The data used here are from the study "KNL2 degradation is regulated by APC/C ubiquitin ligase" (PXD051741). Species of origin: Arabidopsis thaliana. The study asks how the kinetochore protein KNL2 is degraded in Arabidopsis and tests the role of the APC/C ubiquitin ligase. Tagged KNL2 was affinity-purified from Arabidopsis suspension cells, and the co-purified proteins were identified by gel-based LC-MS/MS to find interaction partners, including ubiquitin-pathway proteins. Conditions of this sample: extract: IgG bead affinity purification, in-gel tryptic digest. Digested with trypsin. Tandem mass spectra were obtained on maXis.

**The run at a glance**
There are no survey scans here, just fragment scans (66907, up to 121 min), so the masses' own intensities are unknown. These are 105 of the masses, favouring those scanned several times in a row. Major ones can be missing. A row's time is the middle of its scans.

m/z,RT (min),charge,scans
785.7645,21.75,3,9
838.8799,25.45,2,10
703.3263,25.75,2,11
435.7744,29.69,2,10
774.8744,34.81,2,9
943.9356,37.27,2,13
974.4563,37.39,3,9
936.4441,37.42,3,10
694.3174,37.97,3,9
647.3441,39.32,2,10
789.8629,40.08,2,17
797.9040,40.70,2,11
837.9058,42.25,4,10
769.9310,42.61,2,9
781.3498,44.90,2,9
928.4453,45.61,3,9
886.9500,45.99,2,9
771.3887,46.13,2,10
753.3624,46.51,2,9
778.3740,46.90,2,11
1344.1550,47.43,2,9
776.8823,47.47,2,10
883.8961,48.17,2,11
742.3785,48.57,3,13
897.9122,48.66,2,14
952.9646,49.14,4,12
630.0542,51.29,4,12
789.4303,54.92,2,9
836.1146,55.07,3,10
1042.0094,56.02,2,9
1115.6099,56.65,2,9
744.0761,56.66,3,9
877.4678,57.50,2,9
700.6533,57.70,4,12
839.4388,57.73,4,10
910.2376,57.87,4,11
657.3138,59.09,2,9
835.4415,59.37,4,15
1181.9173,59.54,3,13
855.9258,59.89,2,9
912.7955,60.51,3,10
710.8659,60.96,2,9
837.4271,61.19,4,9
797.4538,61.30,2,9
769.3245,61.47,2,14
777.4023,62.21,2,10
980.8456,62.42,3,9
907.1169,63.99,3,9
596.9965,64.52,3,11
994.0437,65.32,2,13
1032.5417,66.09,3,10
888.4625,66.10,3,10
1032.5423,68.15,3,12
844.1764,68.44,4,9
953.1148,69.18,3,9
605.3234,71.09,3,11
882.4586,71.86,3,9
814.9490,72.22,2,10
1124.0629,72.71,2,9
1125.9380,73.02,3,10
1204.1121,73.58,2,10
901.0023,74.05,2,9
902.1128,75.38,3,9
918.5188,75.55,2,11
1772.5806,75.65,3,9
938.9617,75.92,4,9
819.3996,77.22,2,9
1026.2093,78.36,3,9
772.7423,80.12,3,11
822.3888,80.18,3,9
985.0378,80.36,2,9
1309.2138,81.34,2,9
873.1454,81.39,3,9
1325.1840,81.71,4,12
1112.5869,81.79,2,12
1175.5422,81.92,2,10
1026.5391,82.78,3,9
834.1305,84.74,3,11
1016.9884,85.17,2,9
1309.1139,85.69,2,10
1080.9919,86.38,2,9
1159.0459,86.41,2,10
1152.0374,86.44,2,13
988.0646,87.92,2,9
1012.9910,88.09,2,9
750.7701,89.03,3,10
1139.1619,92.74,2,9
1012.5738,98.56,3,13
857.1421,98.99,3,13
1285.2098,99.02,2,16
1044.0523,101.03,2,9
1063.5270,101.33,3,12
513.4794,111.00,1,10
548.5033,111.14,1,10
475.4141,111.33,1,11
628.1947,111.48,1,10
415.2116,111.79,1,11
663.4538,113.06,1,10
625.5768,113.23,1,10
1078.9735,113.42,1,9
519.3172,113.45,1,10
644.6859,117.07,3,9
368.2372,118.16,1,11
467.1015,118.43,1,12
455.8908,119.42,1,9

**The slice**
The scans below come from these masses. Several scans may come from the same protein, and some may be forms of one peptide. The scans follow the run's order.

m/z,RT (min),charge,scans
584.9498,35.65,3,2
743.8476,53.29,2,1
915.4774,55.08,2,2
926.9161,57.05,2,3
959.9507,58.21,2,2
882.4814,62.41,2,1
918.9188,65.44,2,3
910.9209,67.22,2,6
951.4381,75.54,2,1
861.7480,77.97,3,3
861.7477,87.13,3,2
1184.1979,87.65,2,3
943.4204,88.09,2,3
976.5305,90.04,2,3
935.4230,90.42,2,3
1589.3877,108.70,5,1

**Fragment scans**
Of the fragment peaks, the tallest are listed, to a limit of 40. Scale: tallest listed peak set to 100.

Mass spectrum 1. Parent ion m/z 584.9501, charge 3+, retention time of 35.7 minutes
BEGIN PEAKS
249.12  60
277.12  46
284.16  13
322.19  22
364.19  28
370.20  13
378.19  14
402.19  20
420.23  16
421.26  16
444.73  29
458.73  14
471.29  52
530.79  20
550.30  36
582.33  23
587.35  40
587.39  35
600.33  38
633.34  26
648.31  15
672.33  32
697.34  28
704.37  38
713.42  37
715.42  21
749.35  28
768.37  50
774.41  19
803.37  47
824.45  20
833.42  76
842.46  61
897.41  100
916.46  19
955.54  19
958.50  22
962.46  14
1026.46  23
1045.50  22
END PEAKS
Labelled peaks: no ion series assigned
Proposed peptide: not identified

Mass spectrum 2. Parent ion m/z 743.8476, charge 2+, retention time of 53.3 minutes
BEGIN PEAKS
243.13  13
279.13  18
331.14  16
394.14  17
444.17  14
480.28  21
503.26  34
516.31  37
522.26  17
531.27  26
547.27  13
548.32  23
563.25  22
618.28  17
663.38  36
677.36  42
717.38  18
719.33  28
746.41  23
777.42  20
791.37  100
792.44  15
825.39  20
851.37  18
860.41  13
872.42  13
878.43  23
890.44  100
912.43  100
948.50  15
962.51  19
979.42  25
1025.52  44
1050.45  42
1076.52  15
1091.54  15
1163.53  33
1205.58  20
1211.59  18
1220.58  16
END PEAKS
Labelled peaks: b4-18 444.17; y4 480.28; y7 825.39; y8 912.43; y9 1025.52
Proposed peptide: MGSWLSTEDFSVK (prob. 90%)
From: Kinase family with ARM repeat domain-containing protein (CTEXP, F4II29)

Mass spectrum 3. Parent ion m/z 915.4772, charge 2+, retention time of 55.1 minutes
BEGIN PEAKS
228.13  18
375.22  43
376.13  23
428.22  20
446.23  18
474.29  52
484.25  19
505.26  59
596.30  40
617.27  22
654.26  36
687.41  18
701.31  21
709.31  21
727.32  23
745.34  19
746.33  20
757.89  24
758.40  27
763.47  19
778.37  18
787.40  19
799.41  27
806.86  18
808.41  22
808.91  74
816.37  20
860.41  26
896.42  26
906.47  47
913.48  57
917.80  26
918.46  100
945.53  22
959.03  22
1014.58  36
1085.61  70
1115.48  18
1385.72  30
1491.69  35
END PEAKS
Labelled peaks: y3 375.22; y4 474.29; b6 617.27; y6 687.41; b7-18 727.32; y14^2 757.89; y15-18^2 799.41; y15^2 808.41; b8 816.37; p-18^2 906.47; y9 1014.58; y10 1085.61; y13 1385.72
Proposed peptide: TLTEN[Deamidated]GQAVDLNVVLDK (prob. 98%)
From: AT5G14540 protein (At5g14540, B9DHK3)

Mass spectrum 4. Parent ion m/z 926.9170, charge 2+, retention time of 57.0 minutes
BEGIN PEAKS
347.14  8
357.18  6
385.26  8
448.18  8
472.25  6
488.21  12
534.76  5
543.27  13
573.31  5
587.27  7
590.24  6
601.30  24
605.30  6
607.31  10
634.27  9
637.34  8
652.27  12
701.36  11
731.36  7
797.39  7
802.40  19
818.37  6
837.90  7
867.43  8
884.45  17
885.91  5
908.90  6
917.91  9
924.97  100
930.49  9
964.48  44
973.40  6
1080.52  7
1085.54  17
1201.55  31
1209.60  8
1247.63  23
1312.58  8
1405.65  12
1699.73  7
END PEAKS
Labelled peaks: b3 347.14; b4 448.18; b6-18 634.27; b6 652.27; p-18^2 917.91; y10 1201.55; y12 1405.65
Proposed peptide: M[Oxidation]AQTGFPSM[Oxidation]DLEHFPI (prob. 60%)
From: Anaphase-promoting complex subunit 8 (APC8, Q9STS3), if the peptide is right

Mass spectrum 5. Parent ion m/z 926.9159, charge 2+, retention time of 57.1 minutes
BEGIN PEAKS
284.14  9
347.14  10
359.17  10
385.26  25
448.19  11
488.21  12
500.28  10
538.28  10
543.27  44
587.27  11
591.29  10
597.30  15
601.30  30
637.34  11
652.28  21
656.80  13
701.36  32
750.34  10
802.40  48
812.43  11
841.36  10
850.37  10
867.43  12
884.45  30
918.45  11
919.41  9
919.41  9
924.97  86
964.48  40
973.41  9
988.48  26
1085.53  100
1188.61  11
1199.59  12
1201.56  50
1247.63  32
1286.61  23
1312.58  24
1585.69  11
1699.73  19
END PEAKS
Labelled peaks: b3 347.14; b4 448.19; b6 652.28; y10 1201.56
Proposed peptide: M[Oxidation]AQTGFPSM[Oxidation]DLEHFPI (prob. 60%)
From: Anaphase-promoting complex subunit 8 (APC8, Q9STS3), if the peptide is right

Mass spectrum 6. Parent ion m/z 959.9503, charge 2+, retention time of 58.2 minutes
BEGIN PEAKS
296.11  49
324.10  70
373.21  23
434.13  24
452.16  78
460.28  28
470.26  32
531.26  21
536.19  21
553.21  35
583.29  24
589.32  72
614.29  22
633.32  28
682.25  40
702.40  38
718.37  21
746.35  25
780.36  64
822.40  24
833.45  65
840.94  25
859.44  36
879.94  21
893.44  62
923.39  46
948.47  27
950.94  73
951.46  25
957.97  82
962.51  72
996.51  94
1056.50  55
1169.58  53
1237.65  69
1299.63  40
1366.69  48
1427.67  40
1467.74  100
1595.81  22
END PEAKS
Labelled peaks: a2 296.11; b2 324.10; b3 452.16; y4 460.28; b4 553.21; y5 589.32; b5 682.25; y6 702.40; y7 833.45; y14^2 879.94; b7 923.39; p-18^2 950.94; y8 996.51; y10 1237.65; y11 1366.69; y12 1467.74; y13 1595.81
Proposed peptide: C[Carbamidomethyl]YQTEQLYMLEEAIK (prob. 99%)
From: Anaphase-promoting complex subunit 8 (APC8, Q9STS3)

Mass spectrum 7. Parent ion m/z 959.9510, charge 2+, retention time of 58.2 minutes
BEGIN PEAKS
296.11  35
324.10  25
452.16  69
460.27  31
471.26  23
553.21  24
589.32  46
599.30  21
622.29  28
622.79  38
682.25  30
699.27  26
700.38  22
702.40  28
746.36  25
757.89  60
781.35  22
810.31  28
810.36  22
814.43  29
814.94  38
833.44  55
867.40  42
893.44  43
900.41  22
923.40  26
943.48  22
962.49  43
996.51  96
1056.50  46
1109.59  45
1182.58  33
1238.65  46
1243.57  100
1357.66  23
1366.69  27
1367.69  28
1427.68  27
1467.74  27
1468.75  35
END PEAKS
The same precursor as scan 6 and at about the same time. The peaks in common include scan 6's b7, y4, y5, y6, y7, y8, y11 and y12.
Labelled peaks: a2 296.11; b2 324.10; b3 452.16; y4 460.27; b4 553.21; y5 589.32; b5 682.25; y6 702.40; b6 810.31; y7 833.44; b7 923.40; y8 996.51; y9 1109.59; y11 1366.69; y11 M+1 1367.69; y12 1467.74; y12 M+1 1468.75
Proposed peptide: C[Carbamidomethyl]YQTEQLYMLEEAIK (prob. 99%)
From: Anaphase-promoting complex subunit 8 (APC8, Q9STS3)

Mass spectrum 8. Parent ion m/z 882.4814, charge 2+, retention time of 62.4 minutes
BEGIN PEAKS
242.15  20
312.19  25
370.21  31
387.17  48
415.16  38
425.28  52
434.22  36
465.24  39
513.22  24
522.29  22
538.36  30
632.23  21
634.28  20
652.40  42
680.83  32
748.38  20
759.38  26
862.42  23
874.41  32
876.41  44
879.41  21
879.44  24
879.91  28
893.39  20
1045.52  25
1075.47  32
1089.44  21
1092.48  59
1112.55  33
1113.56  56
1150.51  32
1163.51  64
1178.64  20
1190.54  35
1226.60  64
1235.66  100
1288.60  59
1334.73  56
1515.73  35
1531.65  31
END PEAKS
Labelled peaks: b3 312.19; b4 425.28; b5 538.36; b6 652.40; y10 1112.55; y11 1226.60
Proposed peptide: TPLLINPGTTVFEFSK (prob. 90%)
From: hypothetical protein (AT9943_LOCUS201, A0A7G2DQB0)
Another precursor seems to contribute: FPLIFEEDSNSSLADDNSNITEGK (3+), giving y4 434.22; y7 748.38; y8 862.42; y10 1092.48; y11 1163.51

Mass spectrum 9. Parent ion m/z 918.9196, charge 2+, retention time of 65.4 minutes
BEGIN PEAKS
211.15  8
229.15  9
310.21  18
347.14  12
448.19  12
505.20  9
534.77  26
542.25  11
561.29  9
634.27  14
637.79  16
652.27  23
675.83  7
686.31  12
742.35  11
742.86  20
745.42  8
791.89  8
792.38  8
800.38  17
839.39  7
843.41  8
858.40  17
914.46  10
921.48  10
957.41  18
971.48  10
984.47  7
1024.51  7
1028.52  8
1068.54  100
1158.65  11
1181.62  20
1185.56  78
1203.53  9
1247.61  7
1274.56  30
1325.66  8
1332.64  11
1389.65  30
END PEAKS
Labelled peaks: y2-18 211.15; y2 229.15; b3 347.14; b4 448.19; b5 505.20; b6-18 634.27; b6 652.27; y12-18^2 686.31; y10 1185.56; y11 1332.64; y12 1389.65
Proposed peptide: M[Oxidation]AQTGFPSMDLEHFPI (prob. 90%)
From: Anaphase-promoting complex subunit 8 (APC8, Q9STS3)

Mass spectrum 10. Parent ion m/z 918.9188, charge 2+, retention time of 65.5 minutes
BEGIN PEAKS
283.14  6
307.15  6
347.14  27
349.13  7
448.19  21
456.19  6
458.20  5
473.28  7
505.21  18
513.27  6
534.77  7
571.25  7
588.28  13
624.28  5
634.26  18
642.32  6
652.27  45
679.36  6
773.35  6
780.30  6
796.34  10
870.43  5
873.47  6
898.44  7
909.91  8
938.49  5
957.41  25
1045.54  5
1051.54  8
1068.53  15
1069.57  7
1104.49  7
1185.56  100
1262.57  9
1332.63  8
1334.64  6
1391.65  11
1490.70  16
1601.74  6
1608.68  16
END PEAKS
Same precursor as scan 9 and at about the same time. The peaks in common include scan 9's b3, b4, b5, b6, y10 and y11.
Labelled peaks: b3-64 283.14; b3 347.14; b4 448.19; b5 505.21; y4 513.27; b6-64 588.28; a6 624.28; b6-18 634.26; y5 642.32; b6 652.27; b14-17^2 796.34; y7 870.43; p-18^2 909.91; y10 1185.56; y11 1332.63; y13 1490.70; y14-17 1601.74; b14 1608.68
Proposed peptide: M[Oxidation]AQTGFPSMDLEHFPI (prob. 99%)
From: Anaphase-promoting complex subunit 8 (APC8, Q9STS3)

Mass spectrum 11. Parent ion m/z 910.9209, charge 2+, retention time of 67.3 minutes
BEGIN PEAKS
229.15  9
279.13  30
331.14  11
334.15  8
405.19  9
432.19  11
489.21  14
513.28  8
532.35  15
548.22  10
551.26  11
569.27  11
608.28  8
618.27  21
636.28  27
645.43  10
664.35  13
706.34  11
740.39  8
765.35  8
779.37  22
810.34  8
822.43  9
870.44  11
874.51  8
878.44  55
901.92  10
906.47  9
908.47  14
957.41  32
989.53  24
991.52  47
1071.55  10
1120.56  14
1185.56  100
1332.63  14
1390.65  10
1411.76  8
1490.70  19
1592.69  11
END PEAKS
Against scan 10, this peptide measures about 16.00 Da lighter. The peaks in common include that scan's y4, y7, y10, y11 and y13. Moved by the same mass: that scan's b3 to 331.14, b4 to 432.19, b5 to 489.21, b6 to 636.28, b14 to 1592.69.
Labelled peaks: y2 229.15; b3 331.14; b4 432.19; b5 489.21; y4 513.28; a6 608.28; b6-18 618.27; b6 636.28; y7 870.44; p-18^2 901.92; y10 1185.56; y11 1332.63; y13 1490.70; b14 1592.69
Proposed peptide: MAQTGFPSMDLEHFPI (prob. 90%)
From: Anaphase-promoting complex subunit 8 (APC8, Q9STS3)

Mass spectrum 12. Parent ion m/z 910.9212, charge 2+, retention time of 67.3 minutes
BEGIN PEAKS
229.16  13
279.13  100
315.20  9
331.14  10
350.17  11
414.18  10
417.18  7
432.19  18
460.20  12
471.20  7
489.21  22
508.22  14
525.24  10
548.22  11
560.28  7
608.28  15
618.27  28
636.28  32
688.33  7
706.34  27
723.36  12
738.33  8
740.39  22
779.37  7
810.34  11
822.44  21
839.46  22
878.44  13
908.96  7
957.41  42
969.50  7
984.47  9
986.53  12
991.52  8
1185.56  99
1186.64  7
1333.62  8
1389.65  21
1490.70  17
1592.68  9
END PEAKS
The same precursor as scan 11 and at about the same time. Recurring here: that scan's b3, b4, b5, b6, b14, y2, y10 and y13.
Labelled peaks: y2 229.16; b3 331.14; b4-18 414.18; b4 432.19; b5-18 471.20; b5 489.21; a6 608.28; b6-18 618.27; b6 636.28; y10 1185.56; y12 1389.65; y13 1490.70; b14 1592.68
Proposed peptide: MAQTGFPSMDLEHFPI (prob. 90%)
From: Anaphase-promoting complex subunit 8 (APC8, Q9STS3)

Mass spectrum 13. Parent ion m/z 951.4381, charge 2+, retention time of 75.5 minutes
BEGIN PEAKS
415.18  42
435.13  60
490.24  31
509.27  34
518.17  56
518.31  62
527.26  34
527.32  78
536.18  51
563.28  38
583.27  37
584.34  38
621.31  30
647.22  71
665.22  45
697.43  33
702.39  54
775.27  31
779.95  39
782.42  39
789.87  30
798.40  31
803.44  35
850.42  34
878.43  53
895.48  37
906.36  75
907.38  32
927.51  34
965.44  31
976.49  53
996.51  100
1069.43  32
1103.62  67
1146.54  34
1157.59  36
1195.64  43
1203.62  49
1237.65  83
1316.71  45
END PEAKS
Labelled peaks: b3 435.13; b4-18 518.17; b4 536.18; b5-18 647.22; b5 665.22; b6-18 775.27; b7 906.36; y8 996.51; b8 1069.43; y10 1237.65
Proposed peptide: C[Carbamidomethyl]YQ[Ammonia-loss]TEQLYMLEEAIK (prob. 35%)
From: Anaphase-promoting complex subunit 8 (APC8, Q9STS3), if the peptide is right

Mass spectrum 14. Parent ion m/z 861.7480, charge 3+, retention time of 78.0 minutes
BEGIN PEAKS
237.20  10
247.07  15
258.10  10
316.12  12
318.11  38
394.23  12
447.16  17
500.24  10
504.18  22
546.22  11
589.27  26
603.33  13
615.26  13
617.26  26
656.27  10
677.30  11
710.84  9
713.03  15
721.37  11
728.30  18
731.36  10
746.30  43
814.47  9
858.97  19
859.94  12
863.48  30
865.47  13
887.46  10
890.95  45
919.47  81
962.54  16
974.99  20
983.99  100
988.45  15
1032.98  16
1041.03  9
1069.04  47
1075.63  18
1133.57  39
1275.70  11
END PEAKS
Labelled peaks: b2 247.07; int DAE 316.12; b3 318.11; b4 447.16; b5 504.18; a6 589.27; y5 603.33; b6 617.26; b7-18 728.30; b7 746.30; y7 863.48; y15^2 890.95; y16^2 919.47; y8 962.54; y17-18^2 974.99; y17^2 983.99; y19^2 1069.04; y9 1075.63; y20^2 1133.57; y11 1275.70
Proposed peptide: MDAEGLEGPNM[Oxidation]FEALVFLATHFK (prob. 99%)
From: Anaphase-promoting complex subunit 8 (APC8, Q9STS3)

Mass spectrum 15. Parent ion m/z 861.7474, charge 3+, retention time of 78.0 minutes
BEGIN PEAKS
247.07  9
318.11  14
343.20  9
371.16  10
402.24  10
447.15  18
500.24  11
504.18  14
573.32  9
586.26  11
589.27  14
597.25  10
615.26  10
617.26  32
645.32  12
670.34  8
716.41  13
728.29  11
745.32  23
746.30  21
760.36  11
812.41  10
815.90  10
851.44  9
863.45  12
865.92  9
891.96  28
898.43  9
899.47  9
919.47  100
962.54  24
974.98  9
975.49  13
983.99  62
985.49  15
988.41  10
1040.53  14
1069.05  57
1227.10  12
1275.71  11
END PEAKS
The same precursor as scan 14 and at about the same time. Recurring here: scan 14's b5, b6, b7, y8, y11, y16^2, y17^2 and y19^2.
Labelled peaks: b2 247.07; b3 318.11; b4 447.15; b5 504.18; a6 589.27; b6 617.26; y6 716.41; b7-18 728.29; b7 746.30; y16^2 919.47; y8 962.54; y17-18^2 974.98; y17^2 983.99; y18^2 1040.53; y19^2 1069.05; y11 1275.71
Proposed peptide: MDAEGLEGPNM[Oxidation]FEALVFLATHFK (prob. 90%)
From: Anaphase-promoting complex subunit 8 (APC8, Q9STS3)

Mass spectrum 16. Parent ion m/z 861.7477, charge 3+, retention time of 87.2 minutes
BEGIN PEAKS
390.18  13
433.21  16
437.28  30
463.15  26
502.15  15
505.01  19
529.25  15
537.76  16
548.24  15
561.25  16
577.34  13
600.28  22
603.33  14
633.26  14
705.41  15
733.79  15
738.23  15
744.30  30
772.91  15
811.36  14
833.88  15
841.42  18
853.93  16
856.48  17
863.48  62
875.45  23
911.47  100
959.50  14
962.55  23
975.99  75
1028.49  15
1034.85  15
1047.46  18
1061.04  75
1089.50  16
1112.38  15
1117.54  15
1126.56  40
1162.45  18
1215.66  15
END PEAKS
The same precursor as scan 14, but 9 min later. A modification may sit on another residue here, which would move the fragments between the two sites. Shared peaks include scan 14's y5, y7 and y8.
Labelled peaks: b4 463.15; b5-18 502.15; y5 603.33; b6 633.26; b7-18 744.30; y7 863.48; y16^2 911.47; y8 962.55; y17^2 975.99; y19^2 1061.04
Proposed peptide: M[Oxidation]DAEGLEGPNMFEALVFLATHFK (prob. 90%)
From: Anaphase-promoting complex subunit 8 (APC8, Q9STS3)

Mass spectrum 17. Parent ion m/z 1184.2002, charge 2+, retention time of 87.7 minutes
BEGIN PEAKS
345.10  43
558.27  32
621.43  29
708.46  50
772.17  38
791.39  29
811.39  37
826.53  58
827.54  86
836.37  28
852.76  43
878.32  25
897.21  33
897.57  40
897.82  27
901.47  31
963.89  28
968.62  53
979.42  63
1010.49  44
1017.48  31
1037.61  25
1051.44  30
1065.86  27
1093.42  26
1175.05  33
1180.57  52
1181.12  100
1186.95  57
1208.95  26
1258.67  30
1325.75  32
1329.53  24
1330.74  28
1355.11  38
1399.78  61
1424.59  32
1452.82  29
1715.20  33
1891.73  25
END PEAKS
Labelled peaks: b6 621.43; b7 708.46; y8 826.53; y9 897.57; y10 968.62; b10 1037.61; b14 1399.78; b15-18 1452.82
Proposed peptide: LLPLLASSLEFGSAAAPALTALLK (prob. 90%)
From: Kinase family with ARM repeat domain-containing protein (CTEXP, F4II29)

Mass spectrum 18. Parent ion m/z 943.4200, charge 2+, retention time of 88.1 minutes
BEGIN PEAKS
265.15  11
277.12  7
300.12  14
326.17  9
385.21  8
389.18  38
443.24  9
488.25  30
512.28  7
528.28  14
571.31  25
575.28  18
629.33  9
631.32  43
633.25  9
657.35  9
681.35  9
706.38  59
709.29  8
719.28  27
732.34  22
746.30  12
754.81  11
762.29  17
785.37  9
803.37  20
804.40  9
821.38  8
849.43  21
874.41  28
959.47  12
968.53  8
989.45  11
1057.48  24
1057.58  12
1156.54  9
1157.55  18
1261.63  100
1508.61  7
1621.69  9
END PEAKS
Labelled peaks: y2 265.15; b6 633.25; b7 762.29; b14 1508.61; b15 1621.69
Proposed peptide: M[Oxidation]DAEGLEGPNMFEALVF (prob. 70%) or MDAEGLEGPNM[Oxidation]FEALVF (prob. 15%)
From: Anaphase-promoting complex subunit 8 (APC8, Q9STS3), if the peptide is right

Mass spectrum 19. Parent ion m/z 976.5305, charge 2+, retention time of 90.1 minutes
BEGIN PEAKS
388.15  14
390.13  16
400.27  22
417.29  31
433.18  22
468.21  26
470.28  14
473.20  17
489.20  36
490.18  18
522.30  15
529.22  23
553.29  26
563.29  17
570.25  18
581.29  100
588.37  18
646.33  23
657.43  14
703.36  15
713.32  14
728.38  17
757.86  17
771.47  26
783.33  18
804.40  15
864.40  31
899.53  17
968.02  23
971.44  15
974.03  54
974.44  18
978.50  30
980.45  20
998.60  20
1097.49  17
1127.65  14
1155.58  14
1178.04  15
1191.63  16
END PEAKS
Labelled peaks: b4 468.21; a5 553.29; b5-18 563.29; b5 581.29; y6 657.43; y7 771.47; y8 899.53; p-17^2 968.02; y9 998.60; y10 1127.65
Proposed peptide: [Gln->pyro-Glu]-QLENIMLEVQNGVQLLK (prob. 90%)
From: AT5G14540 protein (At5g14540, B9DHK3)

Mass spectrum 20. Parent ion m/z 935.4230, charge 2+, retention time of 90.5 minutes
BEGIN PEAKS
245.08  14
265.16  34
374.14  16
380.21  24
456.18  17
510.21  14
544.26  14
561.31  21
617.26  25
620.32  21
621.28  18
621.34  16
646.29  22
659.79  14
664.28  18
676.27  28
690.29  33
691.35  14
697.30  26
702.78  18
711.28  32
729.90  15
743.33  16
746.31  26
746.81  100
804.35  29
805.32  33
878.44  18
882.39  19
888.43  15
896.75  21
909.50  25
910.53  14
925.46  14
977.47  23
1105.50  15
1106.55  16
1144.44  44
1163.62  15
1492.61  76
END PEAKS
Labelled peaks: y2 265.16; b6 617.26; b7 746.31; y10-18 1106.55; b14 1492.61
Proposed peptide: MDAEGLEGPNMFEALVF (prob. 75%)
From: Anaphase-promoting complex subunit 8 (APC8, Q9STS3), if the peptide is right

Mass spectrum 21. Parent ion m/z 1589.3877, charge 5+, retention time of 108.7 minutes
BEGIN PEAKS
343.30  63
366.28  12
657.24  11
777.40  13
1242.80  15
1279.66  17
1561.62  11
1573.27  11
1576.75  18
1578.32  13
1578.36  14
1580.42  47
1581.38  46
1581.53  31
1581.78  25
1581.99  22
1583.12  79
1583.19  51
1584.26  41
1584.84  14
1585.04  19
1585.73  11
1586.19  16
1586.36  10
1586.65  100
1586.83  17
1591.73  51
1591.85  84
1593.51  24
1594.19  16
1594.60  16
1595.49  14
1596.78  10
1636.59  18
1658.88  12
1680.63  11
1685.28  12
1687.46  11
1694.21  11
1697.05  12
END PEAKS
Labelled peaks: no ion series assigned
Proposed peptide: no reliable match

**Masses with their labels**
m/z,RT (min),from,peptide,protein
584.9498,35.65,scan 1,unassigned,-
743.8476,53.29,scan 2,MGSWLSTEDFSVK,CTEXP
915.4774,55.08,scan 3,TLTEN[Deamidated]GQAVDLNVVLDK,AT5G14540 protein (B9DHK3)
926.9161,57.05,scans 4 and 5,M[Oxidation]AQTGFPSM[Oxidation]DLEHFPI (uncertain),"APC8, if the peptide is right"
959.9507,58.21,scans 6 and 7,C[Carbamidomethyl]YQTEQLYMLEEAIK,APC8
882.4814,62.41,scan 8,TPLLINPGTTVFEFSK,hypothetical protein (A0A7G2DQB0)
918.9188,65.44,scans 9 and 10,M[Oxidation]AQTGFPSMDLEHFPI,APC8
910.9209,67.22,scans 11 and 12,MAQTGFPSMDLEHFPI,APC8
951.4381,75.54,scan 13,C[Carbamidomethyl]YQ[Ammonia-loss]TEQLYMLEEAIK (only a guess),"APC8, if the peptide is right"
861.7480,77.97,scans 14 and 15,MDAEGLEGPNM[Oxidation]FEALVFLATHFK,APC8
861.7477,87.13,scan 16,M[Oxidation]DAEGLEGPNMFEALVFLATHFK,APC8
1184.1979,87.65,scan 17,LLPLLASSLEFGSAAAPALTALLK,CTEXP
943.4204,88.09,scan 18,M[Oxidation]DAEGLEGPNMFEALVF (uncertain),"APC8, if the peptide is right"
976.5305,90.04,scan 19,[Gln->pyro-Glu]-QLENIMLEVQNGVQLLK,AT5G14540 protein (B9DHK3)
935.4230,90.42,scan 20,MDAEGLEGPNMFEALVF (uncertain),"APC8, if the peptide is right"
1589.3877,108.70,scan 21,unassigned,-

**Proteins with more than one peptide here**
- Scans 2 and 17: 2 peptides of Kinase family with ARM repeat domain-containing protein (CTEXP, F4II29). These scans cover residues 329-365 of its 798 residues.
- Scans 3 and 19: 2 peptides of AT5G14540 protein (At5g14540, B9DHK3). These scans cover residues 186-202 and 506-522 of its 547 residues.
- Scans 6, 7, 9, 10, 11, 12, 14, 15 and 16: 3 peptides of Anaphase-promoting complex subunit 8 (APC8, Q9STS3). These scans cover residues 450-464, 507-529 and 564-579 of its 579 residues. Scans 4, 5, 13, 18 and 20 may belong here too.